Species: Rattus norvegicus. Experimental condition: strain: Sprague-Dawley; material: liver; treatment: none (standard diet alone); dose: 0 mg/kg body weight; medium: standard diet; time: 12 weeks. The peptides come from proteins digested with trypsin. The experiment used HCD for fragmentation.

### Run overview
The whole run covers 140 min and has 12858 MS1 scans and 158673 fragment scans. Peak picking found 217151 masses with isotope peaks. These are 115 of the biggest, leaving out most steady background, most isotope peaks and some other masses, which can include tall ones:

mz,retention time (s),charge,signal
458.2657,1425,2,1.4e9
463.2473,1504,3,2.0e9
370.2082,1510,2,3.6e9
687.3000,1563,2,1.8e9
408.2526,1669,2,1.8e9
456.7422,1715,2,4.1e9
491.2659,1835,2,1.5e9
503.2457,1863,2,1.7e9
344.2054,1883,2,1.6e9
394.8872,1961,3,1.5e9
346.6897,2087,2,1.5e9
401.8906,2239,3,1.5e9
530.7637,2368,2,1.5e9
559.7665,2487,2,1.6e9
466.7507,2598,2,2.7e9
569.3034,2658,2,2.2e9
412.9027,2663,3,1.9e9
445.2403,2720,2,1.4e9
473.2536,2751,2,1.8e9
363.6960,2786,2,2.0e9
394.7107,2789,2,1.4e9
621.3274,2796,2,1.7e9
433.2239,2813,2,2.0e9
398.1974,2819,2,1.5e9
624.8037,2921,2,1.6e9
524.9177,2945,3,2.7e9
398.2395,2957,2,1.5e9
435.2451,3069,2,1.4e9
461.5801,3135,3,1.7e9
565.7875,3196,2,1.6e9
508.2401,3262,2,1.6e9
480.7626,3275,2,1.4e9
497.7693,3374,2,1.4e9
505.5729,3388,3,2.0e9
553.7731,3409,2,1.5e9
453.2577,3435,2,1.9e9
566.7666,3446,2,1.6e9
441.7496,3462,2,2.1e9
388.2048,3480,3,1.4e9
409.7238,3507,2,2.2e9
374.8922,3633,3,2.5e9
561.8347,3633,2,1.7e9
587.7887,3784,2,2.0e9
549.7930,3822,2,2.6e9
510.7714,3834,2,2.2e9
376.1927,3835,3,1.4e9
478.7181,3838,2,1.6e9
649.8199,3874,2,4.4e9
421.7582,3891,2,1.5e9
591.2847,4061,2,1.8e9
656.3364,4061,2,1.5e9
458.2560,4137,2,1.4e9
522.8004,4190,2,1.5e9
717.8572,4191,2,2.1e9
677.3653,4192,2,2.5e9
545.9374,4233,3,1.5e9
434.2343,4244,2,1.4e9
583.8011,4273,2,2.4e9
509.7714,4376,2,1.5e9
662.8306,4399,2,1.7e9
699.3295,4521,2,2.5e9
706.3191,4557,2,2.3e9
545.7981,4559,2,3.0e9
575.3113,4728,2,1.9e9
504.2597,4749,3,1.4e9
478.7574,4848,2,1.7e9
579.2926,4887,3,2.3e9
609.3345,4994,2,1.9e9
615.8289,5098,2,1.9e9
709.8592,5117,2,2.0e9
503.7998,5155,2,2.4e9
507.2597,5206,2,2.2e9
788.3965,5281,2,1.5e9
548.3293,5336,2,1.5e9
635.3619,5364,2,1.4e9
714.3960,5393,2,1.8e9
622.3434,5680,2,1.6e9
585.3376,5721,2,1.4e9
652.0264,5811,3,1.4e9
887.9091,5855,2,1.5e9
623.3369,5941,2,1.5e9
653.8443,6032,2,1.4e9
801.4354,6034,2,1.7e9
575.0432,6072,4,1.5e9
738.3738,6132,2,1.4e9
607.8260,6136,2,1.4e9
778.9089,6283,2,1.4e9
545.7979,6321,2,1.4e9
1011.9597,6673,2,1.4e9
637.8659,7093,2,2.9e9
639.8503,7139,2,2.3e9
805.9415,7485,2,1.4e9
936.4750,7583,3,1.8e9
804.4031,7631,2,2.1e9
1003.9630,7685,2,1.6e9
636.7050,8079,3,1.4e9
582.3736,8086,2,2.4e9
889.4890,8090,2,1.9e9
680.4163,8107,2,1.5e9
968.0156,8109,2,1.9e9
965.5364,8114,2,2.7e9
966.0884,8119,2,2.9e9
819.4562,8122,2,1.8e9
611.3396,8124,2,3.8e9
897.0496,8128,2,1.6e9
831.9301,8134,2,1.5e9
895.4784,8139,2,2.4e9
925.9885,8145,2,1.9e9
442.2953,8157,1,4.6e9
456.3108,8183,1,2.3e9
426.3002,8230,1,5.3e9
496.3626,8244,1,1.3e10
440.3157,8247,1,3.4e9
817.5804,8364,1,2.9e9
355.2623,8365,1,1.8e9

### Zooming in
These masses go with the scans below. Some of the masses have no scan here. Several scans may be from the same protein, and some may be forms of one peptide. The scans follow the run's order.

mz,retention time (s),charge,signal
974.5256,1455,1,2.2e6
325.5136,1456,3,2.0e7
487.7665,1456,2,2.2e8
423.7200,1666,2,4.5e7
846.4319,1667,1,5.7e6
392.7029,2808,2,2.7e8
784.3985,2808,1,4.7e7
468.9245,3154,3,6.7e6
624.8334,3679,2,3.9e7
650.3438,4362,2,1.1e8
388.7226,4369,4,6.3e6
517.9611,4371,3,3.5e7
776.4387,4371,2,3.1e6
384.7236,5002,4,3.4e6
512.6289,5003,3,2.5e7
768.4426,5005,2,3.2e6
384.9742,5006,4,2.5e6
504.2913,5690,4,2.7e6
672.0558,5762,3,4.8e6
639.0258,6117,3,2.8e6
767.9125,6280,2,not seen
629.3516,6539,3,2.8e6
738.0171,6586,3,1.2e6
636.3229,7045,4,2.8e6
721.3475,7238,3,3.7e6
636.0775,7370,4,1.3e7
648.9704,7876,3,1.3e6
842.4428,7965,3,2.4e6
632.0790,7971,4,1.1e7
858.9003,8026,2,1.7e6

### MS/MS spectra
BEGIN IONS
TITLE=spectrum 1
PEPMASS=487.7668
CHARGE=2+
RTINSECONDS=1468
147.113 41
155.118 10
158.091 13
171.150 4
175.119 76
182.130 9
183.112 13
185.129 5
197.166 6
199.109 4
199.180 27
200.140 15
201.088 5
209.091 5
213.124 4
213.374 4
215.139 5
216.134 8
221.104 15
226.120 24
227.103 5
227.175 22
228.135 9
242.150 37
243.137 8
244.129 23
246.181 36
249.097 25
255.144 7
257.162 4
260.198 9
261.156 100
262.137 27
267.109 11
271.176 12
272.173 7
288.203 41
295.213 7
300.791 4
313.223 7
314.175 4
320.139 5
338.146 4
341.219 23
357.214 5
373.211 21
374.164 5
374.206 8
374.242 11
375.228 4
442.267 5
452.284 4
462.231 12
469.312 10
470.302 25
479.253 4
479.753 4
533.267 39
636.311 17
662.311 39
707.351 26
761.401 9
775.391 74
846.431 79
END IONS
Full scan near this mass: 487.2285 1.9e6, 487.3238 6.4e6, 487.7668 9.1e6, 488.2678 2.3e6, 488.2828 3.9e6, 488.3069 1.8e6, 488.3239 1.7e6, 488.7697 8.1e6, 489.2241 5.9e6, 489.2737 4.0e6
Fragment annotation: [(158.091, "y1-NH3+"), (175.119, "y1+"), (182.130, "b2-H2O+"), (183.112, "b2-NH3+"), (200.140, "b2+"), (213.124, "b4-NH3++"), (295.213, "b3-H2O+"), (313.223, "b3+"), (374.164, "y3-NH3+"), (442.267, "b4+"), (462.231, "y4+"), (479.253, "precursor-NH3++"), (479.753, "precursor-NH3++ M+1"), (533.267, "y5+"), (662.311, "y6+"), (775.391, "y7+"), (846.431, "y8+")]
Top hit: KALEAASER [confident, 99%]
From: Beta-ureidopropionase (Upb1, Q03248)

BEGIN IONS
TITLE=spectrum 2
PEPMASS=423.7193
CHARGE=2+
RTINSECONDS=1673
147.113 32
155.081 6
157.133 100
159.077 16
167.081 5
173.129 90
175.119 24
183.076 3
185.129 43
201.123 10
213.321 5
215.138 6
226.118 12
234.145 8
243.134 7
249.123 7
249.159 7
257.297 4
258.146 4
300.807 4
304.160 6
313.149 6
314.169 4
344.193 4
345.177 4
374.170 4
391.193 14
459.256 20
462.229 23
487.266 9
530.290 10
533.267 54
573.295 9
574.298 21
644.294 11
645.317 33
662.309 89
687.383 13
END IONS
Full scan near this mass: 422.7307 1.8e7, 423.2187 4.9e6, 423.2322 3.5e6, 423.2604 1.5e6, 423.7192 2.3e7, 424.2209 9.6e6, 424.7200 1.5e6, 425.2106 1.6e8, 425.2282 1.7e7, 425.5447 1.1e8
Against scan 1, the neutral mass is about 128.10 Da lighter. Recurring here: that scan's y1+, y4+, y5+ and y6+. Moved by the same mass: scan 1's b3+ to 185.129 (b2+ here), b4+ to 314.169 (b3+ here).
Fragment annotation: [(157.133, "a2+"), (159.077, "internal-AS"), (175.119, "y1+"), (185.129, "b2+"), (215.138, "internal-LE-CO"), (243.134, "internal-LE"), (304.160, "y2+"), (314.169, "b3+"), (374.170, "y3-NH3+"), (391.193, "y3+"), (462.229, "y4+"), (533.267, "y5+"), (644.294, "y6-H2O+"), (662.309, "y6+")]
Top hit: ALEAASER [confident, 99%]
From: Beta-ureidopropionase (Upb1, Q03248)

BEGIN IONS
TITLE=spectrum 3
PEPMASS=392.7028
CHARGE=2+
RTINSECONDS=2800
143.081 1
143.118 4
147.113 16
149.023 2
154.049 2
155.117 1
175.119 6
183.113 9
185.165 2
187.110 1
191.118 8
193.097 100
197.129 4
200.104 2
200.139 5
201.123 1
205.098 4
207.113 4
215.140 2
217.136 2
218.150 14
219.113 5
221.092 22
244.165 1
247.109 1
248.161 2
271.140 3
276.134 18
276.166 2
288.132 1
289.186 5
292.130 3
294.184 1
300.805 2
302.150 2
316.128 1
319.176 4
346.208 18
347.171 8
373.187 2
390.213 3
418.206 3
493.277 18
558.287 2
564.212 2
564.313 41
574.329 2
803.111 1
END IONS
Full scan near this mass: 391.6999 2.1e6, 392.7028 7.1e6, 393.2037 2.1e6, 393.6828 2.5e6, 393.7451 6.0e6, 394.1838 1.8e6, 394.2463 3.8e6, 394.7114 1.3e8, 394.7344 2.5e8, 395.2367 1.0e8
Fragment annotation: [(143.081, "internal-AA"), (147.113, "y1+"), (191.118, "internal-AF-CO"), (193.097, "a2+"), (200.104, "internal-GAA"), (200.139, "y2-H2O+"), (201.123, "y2-NH3+"), (205.098, "internal-FG"), (218.150, "y2+"), (219.113, "internal-AF"), (221.092, "b2+"), (276.134, "internal-AFG"), (289.186, "y3+"), (292.130, "b3+"), (346.208, "y4+"), (347.171, "internal-AFGA"), (493.277, "y5+"), (564.313, "y6+")]
Top hit: GYAFGAAK [confident, 99%]
From: Beta-ureidopropionase (Upb1, Q03248)

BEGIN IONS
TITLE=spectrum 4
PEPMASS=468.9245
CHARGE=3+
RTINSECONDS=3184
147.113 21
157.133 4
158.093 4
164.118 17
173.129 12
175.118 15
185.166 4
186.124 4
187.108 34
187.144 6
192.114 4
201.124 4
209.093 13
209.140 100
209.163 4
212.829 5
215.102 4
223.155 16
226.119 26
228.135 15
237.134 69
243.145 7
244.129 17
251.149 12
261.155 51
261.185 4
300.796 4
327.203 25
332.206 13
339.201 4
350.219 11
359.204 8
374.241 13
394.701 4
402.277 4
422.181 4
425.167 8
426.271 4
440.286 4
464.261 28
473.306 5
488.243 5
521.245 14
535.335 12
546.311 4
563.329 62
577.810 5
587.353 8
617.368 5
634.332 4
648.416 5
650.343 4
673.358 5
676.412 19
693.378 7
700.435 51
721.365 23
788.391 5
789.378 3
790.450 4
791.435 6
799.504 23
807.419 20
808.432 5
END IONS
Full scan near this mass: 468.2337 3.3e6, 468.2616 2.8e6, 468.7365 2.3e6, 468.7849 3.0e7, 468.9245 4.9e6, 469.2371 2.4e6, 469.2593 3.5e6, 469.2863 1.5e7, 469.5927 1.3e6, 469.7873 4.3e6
Fragment annotation: [(158.093, "y1-NH3+"), (175.118, "y1+"), (223.155, "a2+"), (251.149, "b2+"), (394.701, "b7++"), (402.277, "y3+"), (577.810, "y10++"), (617.368, "y5+"), (788.391, "b7+")]
Top hit: HLPPDDLSQVKR [probable, 90%]
From: Beta-ureidopropionase (Upb1, Q03248)

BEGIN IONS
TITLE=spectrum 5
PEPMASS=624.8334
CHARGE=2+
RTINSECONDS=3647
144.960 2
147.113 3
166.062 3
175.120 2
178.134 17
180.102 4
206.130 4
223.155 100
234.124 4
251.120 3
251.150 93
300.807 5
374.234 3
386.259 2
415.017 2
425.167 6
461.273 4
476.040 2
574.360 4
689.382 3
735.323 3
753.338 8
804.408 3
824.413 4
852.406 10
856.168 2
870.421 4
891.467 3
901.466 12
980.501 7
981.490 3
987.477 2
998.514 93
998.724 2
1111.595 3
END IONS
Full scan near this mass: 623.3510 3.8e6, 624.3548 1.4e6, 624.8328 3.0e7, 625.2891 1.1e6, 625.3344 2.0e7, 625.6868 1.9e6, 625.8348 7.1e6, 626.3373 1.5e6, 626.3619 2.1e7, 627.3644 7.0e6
Fragment annotation: [(147.113, "y1+"), (223.155, "a2+"), (251.150, "b2+"), (374.234, "y3+"), (425.167, "internal-PPDD"), (461.273, "y4+"), (574.360, "y5+"), (689.382, "y6+"), (804.408, "y7+"), (901.466, "y8+"), (980.501, "y9-H2O+"), (981.490, "y9-NH3+"), (998.514, "y9+"), (1111.595, "y10+")]
Top hit: HLPPDDLSQVK [confident, 99%]
From: Beta-ureidopropionase (Upb1, Q03248)

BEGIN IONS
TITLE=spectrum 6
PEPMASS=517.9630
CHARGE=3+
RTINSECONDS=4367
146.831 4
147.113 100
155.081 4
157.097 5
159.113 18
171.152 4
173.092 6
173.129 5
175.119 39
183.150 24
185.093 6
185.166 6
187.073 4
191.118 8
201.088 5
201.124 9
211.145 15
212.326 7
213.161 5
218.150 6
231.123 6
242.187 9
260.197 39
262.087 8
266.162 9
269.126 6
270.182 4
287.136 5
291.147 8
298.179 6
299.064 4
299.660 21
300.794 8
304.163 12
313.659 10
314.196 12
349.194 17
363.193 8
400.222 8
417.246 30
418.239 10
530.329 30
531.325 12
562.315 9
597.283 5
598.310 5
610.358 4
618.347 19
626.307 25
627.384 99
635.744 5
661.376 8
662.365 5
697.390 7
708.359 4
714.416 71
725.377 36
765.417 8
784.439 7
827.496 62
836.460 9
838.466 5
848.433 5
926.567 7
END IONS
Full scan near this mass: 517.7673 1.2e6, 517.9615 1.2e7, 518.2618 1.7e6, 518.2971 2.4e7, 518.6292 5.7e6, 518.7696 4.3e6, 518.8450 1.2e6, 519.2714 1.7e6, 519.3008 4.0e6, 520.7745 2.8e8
Fragment annotation: [(157.097, "internal-SP-CO"), (173.129, "internal-IS-CO"), (175.119, "y1+"), (183.150, "internal-PI-CO"), (185.093, "internal-SP"), (185.166, "internal-VI-CO"), (201.124, "internal-IS"), (211.145, "internal-PI"), (213.161, "internal-VI"), (262.087, "internal-NM(+15.99)"), (266.162, "b2+"), (287.136, "y2-NH3+"), (298.179, "internal-ISP"), (304.163, "y2+"), (313.659, "b5++"), (314.196, "y5++"), (349.194, "y6-NH3++"), (363.193, "b6++"), (400.222, "y3-NH3+"), (417.246, "y3+"), (530.329, "y4+"), (598.310, "a5+"), (610.358, "y5-NH3+"), (626.307, "b5+"), (627.384, "y5+"), (661.376, "b6-CH4SO+"), (697.390, "y6-NH3+"), (708.359, "b6-NH3+"), (714.416, "y6+"), (725.377, "b6+"), (827.496, "y7+"), (838.466, "b7+"), (926.567, "y8+")]
Top hit: KHNM(+15.99)VVISPILER [confident, 99%]
From: Beta-ureidopropionase (Upb1, Q03248)

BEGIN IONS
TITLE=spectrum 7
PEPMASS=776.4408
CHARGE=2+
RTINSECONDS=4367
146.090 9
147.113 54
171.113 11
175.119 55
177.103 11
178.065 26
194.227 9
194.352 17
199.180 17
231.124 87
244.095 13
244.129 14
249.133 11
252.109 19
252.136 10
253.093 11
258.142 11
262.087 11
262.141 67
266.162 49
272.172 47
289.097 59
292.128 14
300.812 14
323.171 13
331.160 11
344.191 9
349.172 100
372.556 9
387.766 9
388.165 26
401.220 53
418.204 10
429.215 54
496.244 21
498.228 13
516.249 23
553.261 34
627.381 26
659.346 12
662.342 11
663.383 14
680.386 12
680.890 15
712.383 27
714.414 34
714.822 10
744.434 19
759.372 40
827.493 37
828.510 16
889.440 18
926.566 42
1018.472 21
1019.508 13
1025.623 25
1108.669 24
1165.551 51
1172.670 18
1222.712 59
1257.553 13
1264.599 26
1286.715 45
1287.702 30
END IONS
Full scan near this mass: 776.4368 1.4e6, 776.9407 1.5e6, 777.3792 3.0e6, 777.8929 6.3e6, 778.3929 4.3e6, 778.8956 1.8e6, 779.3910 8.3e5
Same neutral mass as scan 6, at another charge and at about the same time. Recurring here: that scan's b2+, y1+, y5+, y6+, y7+ and y8+.
Fragment annotation: [(175.119, "y1+"), (249.133, "b2-NH3+"), (266.162, "b2+"), (627.381, "y5+"), (680.386, "y12-CH4SO++"), (680.890, "y12-CH4SO++ M+1"), (712.383, "y12++"), (714.414, "y6+"), (744.434, "precursor-CH4SO++"), (827.493, "y7+"), (926.566, "y8+"), (1025.623, "y9+"), (1108.669, "y10-CH4SO+"), (1172.670, "y10+"), (1222.712, "y11-CH4SO+"), (1286.715, "y11+")]
Top hit: KHNM(+15.99)VVISPILER [confident, 99%]
From: Beta-ureidopropionase (Upb1, Q03248)

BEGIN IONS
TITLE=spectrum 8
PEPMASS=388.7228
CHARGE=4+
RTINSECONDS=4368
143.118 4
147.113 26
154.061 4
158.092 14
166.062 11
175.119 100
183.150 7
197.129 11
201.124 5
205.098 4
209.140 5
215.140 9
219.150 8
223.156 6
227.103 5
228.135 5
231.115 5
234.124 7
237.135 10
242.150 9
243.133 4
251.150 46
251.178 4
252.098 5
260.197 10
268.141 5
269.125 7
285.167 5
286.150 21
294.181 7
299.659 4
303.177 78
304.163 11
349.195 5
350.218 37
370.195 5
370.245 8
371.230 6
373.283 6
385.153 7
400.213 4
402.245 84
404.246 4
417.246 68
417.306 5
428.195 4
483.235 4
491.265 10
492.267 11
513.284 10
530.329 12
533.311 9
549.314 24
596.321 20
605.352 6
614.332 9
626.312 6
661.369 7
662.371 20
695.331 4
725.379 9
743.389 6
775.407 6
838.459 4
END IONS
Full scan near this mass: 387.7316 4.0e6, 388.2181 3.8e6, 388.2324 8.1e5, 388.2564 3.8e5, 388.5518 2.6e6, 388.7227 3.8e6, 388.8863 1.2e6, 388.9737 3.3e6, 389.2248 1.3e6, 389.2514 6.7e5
Same neutral mass as scan 6, in a different charge state and at about the same time. Recurring here: that scan's b5+, b6+, b7+, y1+, y2+, y3+ and y4+.
Fragment annotation: [(158.092, "y1-NH3+"), (175.119, "y1+"), (286.150, "y2-H2O+"), (304.163, "y2+"), (349.195, "y6-NH3++"), (400.213, "y3-NH3+"), (417.246, "y3+"), (530.329, "y4+"), (626.312, "b5+"), (725.379, "b6+"), (838.459, "b7+")]
Top hit: KHNM(+15.99)VVISPILER [confident, 99%]
From: Beta-ureidopropionase (Upb1, Q03248)

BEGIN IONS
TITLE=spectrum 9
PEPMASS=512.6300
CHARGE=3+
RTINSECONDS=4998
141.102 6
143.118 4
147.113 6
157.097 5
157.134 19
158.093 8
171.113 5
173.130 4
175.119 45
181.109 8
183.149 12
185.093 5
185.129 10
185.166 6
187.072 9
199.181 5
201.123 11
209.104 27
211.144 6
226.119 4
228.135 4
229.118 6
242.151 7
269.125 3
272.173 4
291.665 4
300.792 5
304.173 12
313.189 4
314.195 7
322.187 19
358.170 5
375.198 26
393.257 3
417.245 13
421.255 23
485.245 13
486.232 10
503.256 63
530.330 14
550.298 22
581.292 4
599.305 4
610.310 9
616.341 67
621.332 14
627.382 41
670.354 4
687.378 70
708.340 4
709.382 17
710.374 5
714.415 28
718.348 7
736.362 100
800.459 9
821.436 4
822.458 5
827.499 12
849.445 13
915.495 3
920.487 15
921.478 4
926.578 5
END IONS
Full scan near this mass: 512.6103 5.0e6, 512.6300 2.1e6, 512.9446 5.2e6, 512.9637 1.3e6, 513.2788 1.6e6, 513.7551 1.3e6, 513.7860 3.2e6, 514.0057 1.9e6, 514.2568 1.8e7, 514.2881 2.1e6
Compared with scan 8, the neutral mass is about 15.99 Da lighter. Shared peaks include that scan's y1+, y3+ and y4+. Moved by the same mass: scan 8's b5+ to 610.310, b6+ to 709.382, b7+ to 822.458.
Fragment annotation: [(158.093, "y1-NH3+"), (175.119, "y1+"), (314.195, "y5++"), (417.245, "y3+"), (530.330, "y4+"), (610.310, "b5+"), (627.382, "y5+"), (709.382, "b6+"), (714.415, "y6+"), (822.458, "b7+"), (827.499, "y7+")]
Top hit: KHNMVVISPILER [confident, 99%]
From: Beta-ureidopropionase (Upb1, Q03248)
Probably mixed in: HALVEADIAIQAER, charge 3, m/z 512.61; its peaks: b2+ 209.104, b3+ 322.187, y3+ 375.198, b4+ 421.255, y4+ 503.256, b5+ 550.298, y5+ 616.341, b6+ 621.332, y6+ 687.378, b7+ 736.362, y7+ 800.459, b8+ 849.445, y8+ 915.495, b9+ 920.487

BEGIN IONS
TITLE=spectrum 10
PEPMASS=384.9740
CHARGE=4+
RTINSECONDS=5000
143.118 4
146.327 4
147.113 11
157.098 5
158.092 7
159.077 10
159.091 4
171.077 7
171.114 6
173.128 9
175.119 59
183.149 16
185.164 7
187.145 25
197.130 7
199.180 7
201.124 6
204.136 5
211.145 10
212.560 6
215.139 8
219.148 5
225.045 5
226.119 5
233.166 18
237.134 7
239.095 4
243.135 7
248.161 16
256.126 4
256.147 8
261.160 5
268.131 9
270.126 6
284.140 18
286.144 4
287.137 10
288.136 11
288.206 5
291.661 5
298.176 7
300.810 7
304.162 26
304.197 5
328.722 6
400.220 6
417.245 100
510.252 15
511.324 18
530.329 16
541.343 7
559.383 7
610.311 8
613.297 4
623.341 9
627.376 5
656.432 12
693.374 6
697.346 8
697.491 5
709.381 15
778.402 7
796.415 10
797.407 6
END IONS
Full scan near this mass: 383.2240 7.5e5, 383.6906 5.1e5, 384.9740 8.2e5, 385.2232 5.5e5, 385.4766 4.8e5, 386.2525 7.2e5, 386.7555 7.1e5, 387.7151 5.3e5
Fragment annotation: [(158.092, "y1-NH3+"), (175.119, "y1+"), (237.134, "b6+++"), (256.126, "b4++"), (287.137, "y2-NH3+"), (298.176, "internal-ISP"), (304.162, "y2+"), (400.220, "y3-NH3+"), (417.245, "y3+"), (530.329, "y4+"), (610.311, "b5+"), (627.376, "y5+"), (709.381, "b6+")]
Top hit: KHNMVVISPILER at M+1 [confident, 99%]
From: Beta-ureidopropionase (Upb1, Q03248)

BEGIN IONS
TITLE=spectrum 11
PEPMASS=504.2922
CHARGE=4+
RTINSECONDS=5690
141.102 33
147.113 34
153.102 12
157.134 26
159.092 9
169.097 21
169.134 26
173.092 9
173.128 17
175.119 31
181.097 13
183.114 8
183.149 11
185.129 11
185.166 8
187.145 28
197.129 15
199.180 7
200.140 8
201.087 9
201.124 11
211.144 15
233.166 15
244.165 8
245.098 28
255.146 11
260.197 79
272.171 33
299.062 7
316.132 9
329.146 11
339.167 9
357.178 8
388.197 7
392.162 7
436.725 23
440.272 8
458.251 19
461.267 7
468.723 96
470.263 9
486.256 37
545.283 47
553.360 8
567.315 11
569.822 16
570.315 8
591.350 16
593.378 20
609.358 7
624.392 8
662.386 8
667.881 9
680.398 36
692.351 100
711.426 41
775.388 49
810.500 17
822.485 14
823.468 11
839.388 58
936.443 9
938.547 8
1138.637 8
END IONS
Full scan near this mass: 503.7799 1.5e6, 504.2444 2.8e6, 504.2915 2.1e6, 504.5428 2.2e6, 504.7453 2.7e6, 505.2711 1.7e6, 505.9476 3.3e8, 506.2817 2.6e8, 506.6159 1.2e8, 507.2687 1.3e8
Fragment annotation: [(175.119, "y1+"), (183.149, "a2+"), (211.144, "b2+"), (440.272, "y3+"), (461.267, "y8-NH3++"), (553.360, "y4+"), (569.822, "y10++"), (591.350, "b6-H2O+"), (609.358, "b6+"), (624.392, "y5+"), (662.386, "b7-H2O+"), (667.881, "y12++"), (680.398, "b7+"), (711.426, "y6+"), (810.500, "y7+"), (938.547, "y8+"), (1138.637, "y10+")]
Top hit: IPLPTSAPVAEQVSALHKR [confident, 99%]
From: Beta-ureidopropionase (Upb1, Q03248)
Probably mixed in: APM(+15.99)FSWPR, charge 2, m/z 504.24; its peaks: b2+ 169.097, y2+ 272.171, b3+ 316.132, y3+ 458.251, y4+ 545.283, y5+ 692.351, y6+ 839.388, y7+ 936.443

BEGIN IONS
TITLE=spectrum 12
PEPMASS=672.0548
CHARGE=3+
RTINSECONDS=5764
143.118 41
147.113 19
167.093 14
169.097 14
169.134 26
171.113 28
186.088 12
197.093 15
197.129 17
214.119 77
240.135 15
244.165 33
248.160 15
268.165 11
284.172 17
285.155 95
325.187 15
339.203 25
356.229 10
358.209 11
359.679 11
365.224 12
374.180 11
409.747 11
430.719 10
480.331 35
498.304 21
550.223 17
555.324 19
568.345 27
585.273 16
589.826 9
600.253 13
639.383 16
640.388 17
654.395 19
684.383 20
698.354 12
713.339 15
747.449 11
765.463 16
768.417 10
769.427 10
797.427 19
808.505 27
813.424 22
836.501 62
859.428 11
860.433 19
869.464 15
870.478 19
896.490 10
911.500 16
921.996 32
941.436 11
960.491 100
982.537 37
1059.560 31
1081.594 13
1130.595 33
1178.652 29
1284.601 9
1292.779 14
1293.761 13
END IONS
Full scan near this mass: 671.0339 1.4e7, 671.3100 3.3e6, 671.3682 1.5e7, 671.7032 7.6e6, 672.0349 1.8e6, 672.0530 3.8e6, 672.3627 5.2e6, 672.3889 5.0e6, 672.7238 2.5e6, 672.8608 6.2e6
Fragment annotation: [(147.113, "y1+"), (268.165, "internal-APV"), (284.172, "y2+"), (339.203, "internal-APVA"), (409.747, "b8-H2O++"), (480.331, "b4+"), (555.324, "y5+"), (589.826, "y11++"), (654.395, "y6+"), (747.449, "b7-H2O+"), (765.463, "b7+"), (808.505, "a8+"), (836.501, "b8+"), (911.500, "y8+"), (982.537, "y9+"), (1081.594, "y10+"), (1178.652, "y11+")]
Top hit: RIPLPTSAPVAEQVSALHK [confident, 99%]
From: Beta-ureidopropionase (Upb1, Q03248)

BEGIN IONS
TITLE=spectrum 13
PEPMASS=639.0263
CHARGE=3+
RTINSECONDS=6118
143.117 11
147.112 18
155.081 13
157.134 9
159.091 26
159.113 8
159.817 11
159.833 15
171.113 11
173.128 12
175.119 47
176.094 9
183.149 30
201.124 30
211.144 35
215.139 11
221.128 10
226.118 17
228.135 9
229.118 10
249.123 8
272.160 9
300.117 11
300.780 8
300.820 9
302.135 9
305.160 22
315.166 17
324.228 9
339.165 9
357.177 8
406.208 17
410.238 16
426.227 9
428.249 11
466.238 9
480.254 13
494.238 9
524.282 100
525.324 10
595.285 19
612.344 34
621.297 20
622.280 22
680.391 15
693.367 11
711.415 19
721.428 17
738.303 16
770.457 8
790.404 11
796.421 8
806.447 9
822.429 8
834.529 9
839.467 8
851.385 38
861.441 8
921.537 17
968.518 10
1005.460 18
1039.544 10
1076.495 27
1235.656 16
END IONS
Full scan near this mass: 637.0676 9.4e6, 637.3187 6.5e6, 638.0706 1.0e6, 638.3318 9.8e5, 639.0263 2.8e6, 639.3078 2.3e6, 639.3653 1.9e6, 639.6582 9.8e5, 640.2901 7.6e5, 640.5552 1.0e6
Relative to scan 11, the neutral mass is about 99.08 Da lighter. Shared peaks include that scan's b2+ and b7+. Moved by the same mass: that scan's y6+ to 612.344 (y5+ here), y7+ to 711.415 (y6+ here), y8+ to 839.467 (y7+ here), y10+ to 1039.544 (y9+ here).
Fragment annotation: [(147.112, "y1+"), (183.149, "a2+"), (211.144, "b2+"), (272.160, "internal-SAL"), (315.166, "internal-QVS"), (324.228, "b3+"), (339.165, "internal-EQV-H2O"), (357.177, "internal-EQV"), (466.238, "internal-SALH(+57.02)"), (525.324, "y4+"), (612.344, "y5+"), (680.391, "b7+"), (711.415, "y6+"), (796.421, "y15++"), (839.467, "y7+"), (968.518, "y8+"), (1039.544, "y9+"), (1235.656, "y11+")]
Top hit: IPLPTSAPVAEQVSALH(+57.02)K [likely, 70%] or none of these [unlikely, 30%]
From: Beta-ureidopropionase (Upb1, Q03248), if the peptide is right

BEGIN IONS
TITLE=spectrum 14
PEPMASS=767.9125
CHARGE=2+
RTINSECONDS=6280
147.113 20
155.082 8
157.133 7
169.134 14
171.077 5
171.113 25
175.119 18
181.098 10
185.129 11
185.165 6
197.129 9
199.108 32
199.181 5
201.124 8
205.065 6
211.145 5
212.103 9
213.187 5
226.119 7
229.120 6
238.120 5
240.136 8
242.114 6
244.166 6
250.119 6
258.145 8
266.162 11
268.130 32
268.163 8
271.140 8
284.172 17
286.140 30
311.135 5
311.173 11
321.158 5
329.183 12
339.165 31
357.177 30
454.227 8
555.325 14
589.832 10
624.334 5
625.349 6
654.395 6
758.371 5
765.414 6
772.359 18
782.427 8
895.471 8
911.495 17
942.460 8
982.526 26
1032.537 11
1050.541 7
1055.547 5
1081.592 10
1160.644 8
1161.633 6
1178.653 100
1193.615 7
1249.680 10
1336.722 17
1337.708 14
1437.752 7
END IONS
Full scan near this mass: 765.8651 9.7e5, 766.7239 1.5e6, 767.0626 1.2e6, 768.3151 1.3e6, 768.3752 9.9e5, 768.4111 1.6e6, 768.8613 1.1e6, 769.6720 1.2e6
Compared with scan 12, this peptide measures about 479.33 Da lighter. Shared peaks include scan 12's y2+, y5+, y6+, y8+, y9+, y10+, y11+ and y11++. Shifted by that mass: that scan's b8+ to 357.177 (b4+ here).
Fragment annotation: [(147.113, "y1+"), (157.133, "internal-AL-CO"), (169.134, "internal-PV-CO"), (171.113, "a2+"), (181.098, "b2-H2O+"), (185.129, "internal-AL"), (197.129, "internal-PV"), (199.108, "b2+"), (258.145, "a3+"), (266.162, "y2-H2O+"), (268.130, "b3-H2O+"), (284.172, "y2+"), (286.140, "b3+"), (329.183, "a4+"), (339.165, "b4-H2O+"), (357.177, "b4+"), (454.227, "b5+"), (555.325, "y5+"), (589.832, "y11++"), (624.334, "b7+"), (625.349, "y12++"), (654.395, "y6+"), (911.495, "y8+"), (982.526, "y9+"), (1081.592, "y10+"), (1160.644, "y11-H2O+"), (1161.633, "y11-NH3+"), (1178.653, "y11+"), (1249.680, "y12+"), (1336.722, "y13+")]
Top hit: PTSAPVAEQVSALHK [confident, 99%]
From: Beta-ureidopropionase (Upb1, Q03248)

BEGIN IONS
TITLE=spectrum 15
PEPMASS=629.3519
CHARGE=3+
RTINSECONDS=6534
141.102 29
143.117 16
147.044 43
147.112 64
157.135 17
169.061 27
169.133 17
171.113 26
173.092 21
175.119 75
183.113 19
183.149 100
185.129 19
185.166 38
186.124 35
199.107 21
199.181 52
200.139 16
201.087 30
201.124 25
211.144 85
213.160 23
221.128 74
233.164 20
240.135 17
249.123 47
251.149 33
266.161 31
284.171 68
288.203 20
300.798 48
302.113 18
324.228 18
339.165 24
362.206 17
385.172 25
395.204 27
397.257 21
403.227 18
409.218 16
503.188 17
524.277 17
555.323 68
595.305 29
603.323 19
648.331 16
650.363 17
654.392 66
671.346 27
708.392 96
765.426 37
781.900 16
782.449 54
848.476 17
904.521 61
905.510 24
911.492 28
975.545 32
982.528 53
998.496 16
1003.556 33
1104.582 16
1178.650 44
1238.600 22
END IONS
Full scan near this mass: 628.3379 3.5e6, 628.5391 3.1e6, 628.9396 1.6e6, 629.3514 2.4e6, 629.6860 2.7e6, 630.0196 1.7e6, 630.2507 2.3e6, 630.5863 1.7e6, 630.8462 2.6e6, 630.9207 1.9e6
Against scan 12, this peptide measures about 128.11 Da lighter. The peaks in common include scan 12's y1+, y2+, y5+, y6+, y8+, y9+ and y11+. Moved by the same mass: that scan's b8+ to 708.392 (b7+ here).
Fragment annotation: [(143.117, "internal-VA-CO"), (147.112, "y1+"), (157.135, "internal-AL-CO"), (171.113, "internal-VA"), (173.092, "internal-AE-CO"), (183.149, "a2+"), (185.129, "internal-AL"), (199.107, "internal-PT"), (201.087, "internal-AE"), (211.144, "b2+"), (251.149, "internal-LH"), (266.161, "y2-H2O+"), (284.171, "y2+"), (324.228, "b3+"), (385.172, "internal-PTS(+27.99)A"), (397.257, "y3+"), (409.218, "internal-SALH"), (555.323, "y5+"), (595.305, "internal-PLPTS(+27.99)A"), (654.392, "y6+"), (708.392, "b7+"), (765.426, "y7-NH3+"), (782.449, "y7+"), (911.492, "y8+"), (975.545, "b10+"), (982.528, "y9+"), (1104.582, "b11+"), (1178.650, "y11+")]
Top hit: IPLPTS(+27.99)APVAEQVSALHK [possible, 55%] or IPLPT(+27.99)SAPVAEQVSALHK [unlikely, 30%]
Same sequence; the site is what is uncertain.
From: Beta-ureidopropionase (Upb1, Q03248)

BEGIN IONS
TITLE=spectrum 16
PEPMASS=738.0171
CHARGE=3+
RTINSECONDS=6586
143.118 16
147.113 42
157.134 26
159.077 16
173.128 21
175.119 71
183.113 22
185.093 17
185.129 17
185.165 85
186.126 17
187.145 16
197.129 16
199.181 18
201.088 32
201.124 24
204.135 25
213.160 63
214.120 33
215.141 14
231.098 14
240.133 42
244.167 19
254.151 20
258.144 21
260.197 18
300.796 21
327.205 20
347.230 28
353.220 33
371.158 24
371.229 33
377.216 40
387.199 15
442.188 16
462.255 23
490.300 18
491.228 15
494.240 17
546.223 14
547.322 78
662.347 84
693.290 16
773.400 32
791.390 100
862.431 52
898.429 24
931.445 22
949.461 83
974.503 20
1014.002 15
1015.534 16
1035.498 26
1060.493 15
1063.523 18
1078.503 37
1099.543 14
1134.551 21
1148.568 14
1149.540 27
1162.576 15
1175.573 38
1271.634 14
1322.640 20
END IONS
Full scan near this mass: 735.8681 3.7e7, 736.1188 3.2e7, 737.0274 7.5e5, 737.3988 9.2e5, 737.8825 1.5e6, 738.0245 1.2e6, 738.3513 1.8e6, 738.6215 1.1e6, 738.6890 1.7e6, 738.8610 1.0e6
Fragment annotation: [(159.077, "internal-SA"), (175.119, "y1+"), (187.145, "internal-LT-CO"), (197.129, "internal-LT-H2O"), (201.088, "internal-AE"), (215.141, "internal-LT"), (231.098, "internal-TE"), (240.133, "b2-H2O+"), (258.144, "b2+"), (353.220, "b3-H2O+"), (371.229, "b3+"), (377.216, "y3+"), (490.300, "y4+"), (546.223, "internal-PW(+31.99)TE"), (547.322, "y5+"), (662.347, "y6+"), (693.290, "internal-PW(+31.99)TEF"), (791.390, "y7+"), (862.431, "y8+"), (898.429, "b7-H2O+"), (931.445, "y9-H2O+"), (949.461, "y9+"), (1060.493, "y10-H2O+"), (1078.503, "y10+"), (1134.551, "b9+"), (1149.540, "y11+")]
Top hit: EKLPW(+31.99)TEFAESAEDGLTTR [probable, 85%] or none of these [unlikely, 15%]
From: Beta-ureidopropionase (Upb1, Q03248)

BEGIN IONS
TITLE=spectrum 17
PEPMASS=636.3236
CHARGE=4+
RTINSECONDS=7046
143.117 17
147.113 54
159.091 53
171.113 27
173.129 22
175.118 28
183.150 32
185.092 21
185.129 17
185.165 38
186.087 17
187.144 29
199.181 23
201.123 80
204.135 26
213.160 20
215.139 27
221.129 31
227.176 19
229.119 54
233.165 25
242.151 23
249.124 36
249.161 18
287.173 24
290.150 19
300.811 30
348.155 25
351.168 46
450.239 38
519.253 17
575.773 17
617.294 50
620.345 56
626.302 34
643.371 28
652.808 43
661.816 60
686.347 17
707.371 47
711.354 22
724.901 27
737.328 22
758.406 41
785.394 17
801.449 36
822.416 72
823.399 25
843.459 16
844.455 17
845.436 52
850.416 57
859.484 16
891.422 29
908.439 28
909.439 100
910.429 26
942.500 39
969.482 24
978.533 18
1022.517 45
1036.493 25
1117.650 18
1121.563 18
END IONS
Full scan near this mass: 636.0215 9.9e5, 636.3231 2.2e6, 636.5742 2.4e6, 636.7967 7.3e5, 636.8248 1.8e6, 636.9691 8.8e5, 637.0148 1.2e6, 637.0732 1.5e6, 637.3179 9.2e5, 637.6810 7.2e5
Fragment annotation: [(143.117, "internal-AV-CO"), (147.113, "y1+"), (159.091, "Imm-W"), (171.113, "internal-AV"), (173.129, "internal-IS-CO"), (185.165, "internal-VL-CO"), (201.123, "internal-IS"), (204.135, "y2+"), (213.160, "internal-VL"), (287.173, "y3-CH4SO+"), (351.168, "y3+"), (450.239, "y4+"), (575.773, "b10++"), (617.294, "b11-H2O++"), (620.345, "y6+"), (626.302, "b11++"), (652.808, "b12-H2O++"), (661.816, "b12++"), (707.371, "y7+"), (711.354, "b13++"), (737.328, "b7+"), (758.406, "y8-CH4SO+"), (822.416, "y8+"), (845.436, "y9-CH4SO+"), (850.416, "b8+"), (891.422, "y9-H2O+"), (909.439, "y9+"), (1022.517, "y10+"), (1036.493, "b9+")]
Top hit: DRDHGGVLWNTAVVISN(+0.98)SGLVM(+15.99)GK [confident, 99%]
From: Beta-ureidopropionase (Upb1, Q03248)

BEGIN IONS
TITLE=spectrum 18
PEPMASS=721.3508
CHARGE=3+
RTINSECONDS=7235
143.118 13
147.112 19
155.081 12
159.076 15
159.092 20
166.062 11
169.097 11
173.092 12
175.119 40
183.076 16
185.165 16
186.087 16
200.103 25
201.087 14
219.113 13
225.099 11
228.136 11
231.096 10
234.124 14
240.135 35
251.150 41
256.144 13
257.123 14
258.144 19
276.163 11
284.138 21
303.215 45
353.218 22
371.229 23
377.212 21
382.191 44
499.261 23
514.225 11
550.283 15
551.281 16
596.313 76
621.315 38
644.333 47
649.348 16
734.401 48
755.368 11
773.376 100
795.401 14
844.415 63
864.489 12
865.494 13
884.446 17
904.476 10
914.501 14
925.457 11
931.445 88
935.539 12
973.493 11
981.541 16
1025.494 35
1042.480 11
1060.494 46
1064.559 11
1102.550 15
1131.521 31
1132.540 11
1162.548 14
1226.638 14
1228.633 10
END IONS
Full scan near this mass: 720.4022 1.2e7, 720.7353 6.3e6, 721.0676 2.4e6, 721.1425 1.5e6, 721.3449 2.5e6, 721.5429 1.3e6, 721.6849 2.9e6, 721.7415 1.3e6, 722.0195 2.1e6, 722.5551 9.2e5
Compared with scan 16, this peptide measures about 50.00 Da lighter. Recurring here: that scan's b2+, b3+, y1+ and y3+.
Fragment annotation: [(159.076, "internal-SA"), (159.092, "Imm-W"), (173.092, "internal-AE-CO"), (175.119, "y1+"), (183.076, "internal-AE-H2O"), (201.087, "internal-AE"), (219.113, "internal-FA"), (231.096, "internal-TE"), (240.135, "b2-H2O+"), (256.144, "internal-PW-CO"), (258.144, "b2+"), (276.163, "y2+"), (284.138, "internal-PW"), (353.218, "b3-H2O+"), (371.229, "b3+"), (377.212, "y3+"), (514.225, "internal-PWTE"), (644.333, "y6+"), (755.368, "y7-H2O+"), (773.376, "y7+"), (844.415, "y8+"), (884.446, "b7+"), (931.445, "y9+"), (1042.480, "y10-H2O+"), (1060.494, "y10+"), (1102.550, "b9+"), (1131.521, "y11+")]
Top hit: EKLPWTEFAESAED(-18.01)GLTTR [probable, 85%] or none of these [unlikely, 15%]
From: Beta-ureidopropionase (Upb1, Q03248)

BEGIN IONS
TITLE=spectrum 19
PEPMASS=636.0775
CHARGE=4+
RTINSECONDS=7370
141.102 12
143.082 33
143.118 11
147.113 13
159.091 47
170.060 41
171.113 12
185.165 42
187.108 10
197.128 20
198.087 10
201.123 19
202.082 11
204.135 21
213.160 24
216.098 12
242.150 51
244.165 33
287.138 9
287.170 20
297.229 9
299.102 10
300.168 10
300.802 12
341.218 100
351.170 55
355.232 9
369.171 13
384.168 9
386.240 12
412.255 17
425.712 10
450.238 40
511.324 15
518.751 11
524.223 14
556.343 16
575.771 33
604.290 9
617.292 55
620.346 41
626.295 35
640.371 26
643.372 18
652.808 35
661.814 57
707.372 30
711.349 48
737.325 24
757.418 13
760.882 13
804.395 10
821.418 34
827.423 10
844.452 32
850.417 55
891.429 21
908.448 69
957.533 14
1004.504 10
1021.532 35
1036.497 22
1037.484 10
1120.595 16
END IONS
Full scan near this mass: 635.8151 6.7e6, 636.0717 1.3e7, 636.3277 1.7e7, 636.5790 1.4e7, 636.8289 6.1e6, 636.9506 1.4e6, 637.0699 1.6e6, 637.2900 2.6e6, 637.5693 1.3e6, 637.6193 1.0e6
Compared with scan 17, this peptide measures about 0.98 Da lighter. The peaks in common include scan 17's b12++, b13++, y1+, y2+, y3+, y4+, y6+ and y7+. Moved by the same mass: scan 17's y8+ to 821.418, y9+ to 908.448, y10+ to 1021.532.
Fragment annotation: [(143.118, "internal-AV-CO"), (147.113, "y1+"), (159.091, "Imm-W"), (171.113, "internal-AV"), (185.165, "internal-VL-CO"), (187.108, "y2-NH3+"), (198.087, "internal-NT-H2O"), (201.123, "internal-IS"), (202.082, "internal-SN"), (204.135, "y2+"), (213.160, "internal-VL"), (216.098, "internal-NT"), (287.170, "y3-CH4SO+"), (300.168, "internal-LW"), (351.170, "y3+"), (369.171, "b7++"), (386.240, "y4-CH4SO+"), (425.712, "b8++"), (450.238, "y4+"), (518.751, "b9++"), (524.223, "b4+"), (556.343, "y6-CH4SO+"), (575.771, "b10++"), (617.292, "b11-H2O++"), (620.346, "y6+"), (626.295, "b11++"), (643.372, "y7-CH4SO+"), (652.808, "b12-H2O++"), (661.814, "b12++"), (707.372, "y7+"), (711.349, "b13++"), (737.325, "b7+"), (757.418, "y8-CH4SO+"), (760.882, "b14++"), (804.395, "y8-NH3+"), (821.418, "y8+"), (844.452, "y9-CH4SO+"), (850.417, "b8+"), (891.429, "y9-NH3+"), (908.448, "y9+"), (957.533, "y10-CH4SO+"), (1004.504, "y10-NH3+"), (1021.532, "y10+"), (1036.497, "b9+"), (1120.595, "y11+")]
Top hit: DRDHGGVLWNTAVVISNSGLVM(+15.99)GK [confident, 99%]
From: Beta-ureidopropionase (Upb1, Q03248)

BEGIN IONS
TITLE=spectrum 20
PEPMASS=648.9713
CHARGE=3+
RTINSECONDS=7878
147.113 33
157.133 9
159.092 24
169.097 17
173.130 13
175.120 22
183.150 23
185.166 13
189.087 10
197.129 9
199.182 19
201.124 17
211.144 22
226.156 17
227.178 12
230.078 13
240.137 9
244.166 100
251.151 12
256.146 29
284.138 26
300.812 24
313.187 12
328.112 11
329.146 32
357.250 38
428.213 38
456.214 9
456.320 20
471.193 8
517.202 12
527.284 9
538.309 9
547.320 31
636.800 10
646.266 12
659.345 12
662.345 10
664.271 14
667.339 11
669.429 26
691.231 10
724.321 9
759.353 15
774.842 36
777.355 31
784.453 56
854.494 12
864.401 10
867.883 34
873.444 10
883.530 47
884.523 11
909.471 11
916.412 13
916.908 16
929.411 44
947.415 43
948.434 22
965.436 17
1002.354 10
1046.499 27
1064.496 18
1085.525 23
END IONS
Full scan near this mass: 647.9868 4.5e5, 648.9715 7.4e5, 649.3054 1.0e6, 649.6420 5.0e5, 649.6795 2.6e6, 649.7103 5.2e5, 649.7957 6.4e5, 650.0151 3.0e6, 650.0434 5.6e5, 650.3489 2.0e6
Fragment annotation: [(159.092, "Imm-W"), (175.120, "y1+"), (183.150, "a2+"), (211.144, "b2+"), (547.320, "y5+"), (662.345, "y6+"), (724.321, "y13++"), (774.842, "y14++"), (867.883, "y15++"), (916.412, "y16++"), (916.908, "y16++ M+1")]
Top hit: LPWTEFAESAEDGLTTR with a sodium ion in place of a proton (+21.982 Da); the site is not settled [possible, 40%] or none of these [possible, 60%]
From: Beta-ureidopropionase (Upb1, Q03248), if the peptide is right

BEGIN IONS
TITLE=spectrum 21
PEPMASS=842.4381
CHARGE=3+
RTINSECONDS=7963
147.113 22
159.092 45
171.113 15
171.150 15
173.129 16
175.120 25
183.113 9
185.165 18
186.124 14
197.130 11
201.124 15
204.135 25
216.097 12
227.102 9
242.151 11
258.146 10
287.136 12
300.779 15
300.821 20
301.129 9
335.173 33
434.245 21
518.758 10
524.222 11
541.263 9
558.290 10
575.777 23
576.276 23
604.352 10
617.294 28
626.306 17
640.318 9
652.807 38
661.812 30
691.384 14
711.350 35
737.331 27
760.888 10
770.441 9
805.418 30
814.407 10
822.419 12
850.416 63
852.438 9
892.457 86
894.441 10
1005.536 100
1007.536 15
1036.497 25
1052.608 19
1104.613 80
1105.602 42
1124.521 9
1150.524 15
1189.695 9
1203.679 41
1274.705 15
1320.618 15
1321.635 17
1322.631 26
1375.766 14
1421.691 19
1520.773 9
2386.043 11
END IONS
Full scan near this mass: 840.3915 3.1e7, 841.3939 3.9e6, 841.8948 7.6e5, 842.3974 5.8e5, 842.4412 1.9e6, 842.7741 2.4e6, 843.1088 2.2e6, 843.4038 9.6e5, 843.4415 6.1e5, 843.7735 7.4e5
Relative to scan 19, the neutral mass is about 15.99 Da lighter. Recurring here: scan 19's b9++, b10++, b11++, b12++, b13++, b14++, y1+ and y2+. Moved by the same mass: that scan's y3+ to 335.173, y4+ to 434.245, y6+ to 604.352, y7+ to 691.384, y8+ to 805.418.
Fragment annotation: [(147.113, "y1+"), (159.092, "Imm-W"), (171.113, "internal-AV"), (173.129, "internal-IS-CO"), (183.113, "internal-IS-H2O"), (186.124, "y2-H2O+"), (201.124, "internal-IS"), (204.135, "y2+"), (216.097, "internal-NT"), (258.146, "internal-SGL"), (287.136, "internal-NTA"), (301.129, "internal-WN"), (335.173, "y3+"), (434.245, "y4+"), (518.758, "b9++"), (524.222, "b4+"), (575.777, "b10++"), (576.276, "b10++ M+1"), (604.352, "y6+"), (617.294, "b11-H2O++"), (626.306, "b11++"), (652.807, "b12-H2O++"), (661.812, "b12++"), (691.384, "y7+"), (711.350, "b13++"), (737.331, "b7+"), (760.888, "b14++"), (805.418, "y8+"), (822.419, "a8+"), (850.416, "b8+"), (852.438, "b16-NH3++"), (892.457, "y9+"), (1005.536, "y10+"), (1036.497, "b9+"), (1104.613, "y11+"), (1150.524, "b10+"), (1203.679, "y12+"), (1274.705, "y13+"), (1322.631, "b12+"), (1375.766, "y14+"), (1421.691, "b13+"), (1520.773, "b14+")]
Top hit: DRDHGGVLWNTAVVISNSGLVMGK [confident, 99%]
From: Beta-ureidopropionase (Upb1, Q03248)

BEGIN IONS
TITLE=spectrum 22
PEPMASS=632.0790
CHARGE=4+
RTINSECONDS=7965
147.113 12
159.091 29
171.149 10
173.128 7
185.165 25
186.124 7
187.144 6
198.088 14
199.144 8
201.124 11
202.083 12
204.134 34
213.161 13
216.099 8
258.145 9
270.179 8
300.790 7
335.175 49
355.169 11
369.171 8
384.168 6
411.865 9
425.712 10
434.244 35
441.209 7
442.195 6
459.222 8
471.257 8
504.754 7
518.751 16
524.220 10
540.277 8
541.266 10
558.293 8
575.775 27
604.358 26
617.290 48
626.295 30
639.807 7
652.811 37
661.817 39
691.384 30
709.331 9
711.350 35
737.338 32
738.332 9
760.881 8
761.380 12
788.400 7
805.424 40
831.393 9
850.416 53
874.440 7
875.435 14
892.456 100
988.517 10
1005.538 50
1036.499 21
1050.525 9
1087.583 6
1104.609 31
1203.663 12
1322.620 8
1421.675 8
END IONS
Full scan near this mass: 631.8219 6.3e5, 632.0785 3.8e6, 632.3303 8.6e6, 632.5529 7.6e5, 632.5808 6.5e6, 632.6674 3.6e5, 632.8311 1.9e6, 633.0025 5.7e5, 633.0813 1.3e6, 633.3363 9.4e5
Same neutral mass as scan 21, at another charge and at about the same time. The peaks in common include scan 21's y4+, y6+, y7+, y8+, y9+, y10+, y11+ and y12+.
Fragment annotation: [(147.113, "y1+"), (159.091, "Imm-W"), (171.149, "internal-VV-CO"), (173.128, "internal-IS-CO"), (185.165, "internal-VL-CO"), (186.124, "y2-H2O+"), (198.088, "internal-NT-H2O"), (199.144, "internal-VV"), (201.124, "internal-IS"), (202.083, "internal-SN"), (204.134, "y2+"), (213.161, "internal-VL"), (216.099, "internal-NT"), (258.145, "internal-SGL"), (270.179, "internal-GVL"), (335.175, "y3+"), (369.171, "b7++"), (425.712, "b8++"), (434.244, "y4+"), (518.751, "b9++"), (524.220, "b4+"), (575.775, "b10++"), (604.358, "y6+"), (617.290, "b11-H2O++"), (626.295, "b11++"), (652.811, "b12-H2O++"), (661.817, "b12++"), (691.384, "y7+"), (711.350, "b13++"), (737.338, "b7+"), (760.881, "b14++"), (761.380, "b14++ M+1"), (788.400, "y8-NH3+"), (805.424, "y8+"), (850.416, "b8+"), (874.440, "y9-H2O+"), (875.435, "y9-NH3+"), (892.456, "y9+"), (988.517, "y10-NH3+"), (1005.538, "y10+"), (1036.499, "b9+"), (1087.583, "y11-NH3+"), (1104.609, "y11+"), (1203.663, "y12+"), (1322.620, "b12+"), (1421.675, "b13+")]
Top hit: DRDHGGVLWNTAVVISNSGLVMGK [confident, 99%]
From: Beta-ureidopropionase (Upb1, Q03248)

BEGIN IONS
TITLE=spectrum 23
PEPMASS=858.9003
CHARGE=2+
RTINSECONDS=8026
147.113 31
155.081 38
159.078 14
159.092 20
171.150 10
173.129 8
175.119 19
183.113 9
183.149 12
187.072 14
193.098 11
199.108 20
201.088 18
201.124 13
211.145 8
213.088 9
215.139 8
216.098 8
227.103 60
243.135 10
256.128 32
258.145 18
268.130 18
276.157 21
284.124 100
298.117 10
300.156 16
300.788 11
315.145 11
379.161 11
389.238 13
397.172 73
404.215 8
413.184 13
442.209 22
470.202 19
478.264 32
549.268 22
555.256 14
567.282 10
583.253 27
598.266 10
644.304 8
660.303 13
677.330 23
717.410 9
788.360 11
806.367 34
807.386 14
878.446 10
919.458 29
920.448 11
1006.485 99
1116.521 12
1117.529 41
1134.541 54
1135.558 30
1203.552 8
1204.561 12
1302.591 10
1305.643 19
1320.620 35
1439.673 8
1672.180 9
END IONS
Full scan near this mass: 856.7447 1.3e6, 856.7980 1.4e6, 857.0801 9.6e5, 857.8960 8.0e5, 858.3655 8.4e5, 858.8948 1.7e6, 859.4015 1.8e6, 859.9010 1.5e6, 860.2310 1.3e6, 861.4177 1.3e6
Fragment annotation: [(147.113, "y1+"), (155.081, "internal-GP"), (159.092, "Imm-W"), (173.129, "internal-SL-CO"), (183.113, "internal-SL-H2O"), (199.108, "internal-PE-CO"), (201.124, "internal-SL"), (215.139, "internal-LE-CO"), (216.098, "internal-QS"), (227.103, "internal-PE"), (243.135, "internal-LE"), (258.145, "y2-H2O+"), (268.130, "b3+"), (276.157, "y2+"), (284.124, "internal-GPE"), (315.145, "internal-WQ"), (379.161, "b4-H2O+"), (389.238, "y3+"), (397.172, "b4+"), (413.184, "internal-PEW"), (470.202, "internal-GPEW"), (549.268, "y4+"), (555.256, "a5+"), (583.253, "b5+"), (660.303, "y5-NH3+"), (677.330, "y5+"), (788.360, "y6-H2O+"), (806.367, "y6+"), (919.458, "y7+"), (1006.485, "y8+"), (1116.521, "y9-H2O+"), (1117.529, "y9-NH3+"), (1134.541, "y9+"), (1302.591, "y10-H2O+"), (1320.620, "y10+")]
Top hit: (+42.01)-AGPEWQSLEQC(+57.02)LEK [confident, 99%]
From: Beta-ureidopropionase (Upb1, Q03248)

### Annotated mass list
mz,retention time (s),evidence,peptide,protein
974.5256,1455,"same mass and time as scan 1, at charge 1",KALEAASER,Upb1
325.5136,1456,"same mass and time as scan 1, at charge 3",KALEAASER,Upb1
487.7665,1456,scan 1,KALEAASER,Upb1
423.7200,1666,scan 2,ALEAASER,Upb1
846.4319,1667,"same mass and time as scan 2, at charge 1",ALEAASER,Upb1
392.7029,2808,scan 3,GYAFGAAK,Upb1
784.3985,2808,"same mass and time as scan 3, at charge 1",GYAFGAAK,Upb1
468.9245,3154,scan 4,HLPPDDLSQVKR,Upb1
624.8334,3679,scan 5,HLPPDDLSQVK,Upb1
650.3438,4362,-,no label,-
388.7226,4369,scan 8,KHNM(+15.99)VVISPILER,Upb1
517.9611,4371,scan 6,KHNM(+15.99)VVISPILER,Upb1
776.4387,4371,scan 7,KHNM(+15.99)VVISPILER,Upb1
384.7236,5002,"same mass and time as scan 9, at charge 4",KHNMVVISPILER,Upb1
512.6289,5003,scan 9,KHNMVVISPILER,Upb1
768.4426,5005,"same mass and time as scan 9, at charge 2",KHNMVVISPILER,Upb1
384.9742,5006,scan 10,KHNMVVISPILER at M+1,Upb1
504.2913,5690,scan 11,IPLPTSAPVAEQVSALHKR,Upb1
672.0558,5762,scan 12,RIPLPTSAPVAEQVSALHK,Upb1
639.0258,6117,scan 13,IPLPTSAPVAEQVSALH(+57.02)K (uncertain),"Upb1, if the peptide is right"
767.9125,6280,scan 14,PTSAPVAEQVSALHK,Upb1
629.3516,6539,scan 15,IPLPTS(+27.99)APVAEQVSALHK (site uncertain),Upb1
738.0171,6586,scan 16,EKLPW(+31.99)TEFAESAEDGLTTR,Upb1
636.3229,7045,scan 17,DRDHGGVLWNTAVVISN(+0.98)SGLVM(+15.99)GK,Upb1
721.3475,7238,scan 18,EKLPWTEFAESAED(-18.01)GLTTR,Upb1
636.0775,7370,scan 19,DRDHGGVLWNTAVVISNSGLVM(+15.99)GK,Upb1
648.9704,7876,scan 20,"LPWTEFAESAEDGLTTR, carrying a sodium ion in place of a proton (+21.982 Da) at an undetermined site (only a guess)","Upb1, if the peptide is right"
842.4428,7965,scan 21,DRDHGGVLWNTAVVISNSGLVMGK,Upb1
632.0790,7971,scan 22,DRDHGGVLWNTAVVISNSGLVMGK,Upb1
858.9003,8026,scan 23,(+42.01)-AGPEWQSLEQC(+57.02)LEK,Upb1

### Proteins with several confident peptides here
- Scans 1, 2, 3, 4, 5, 6, 7, 8, 9, 10, 11, 12, 14, 15, 16, 17, 18, 19, 21, 22 and 23: 13 peptides of Beta-ureidopropionase (Upb1, Q03248). These scans cover residues 2-27, 42-50, 56-63, 80-99, 131-149 and 157-193 of its 393 residues. Scans 13 and 20 may belong here too.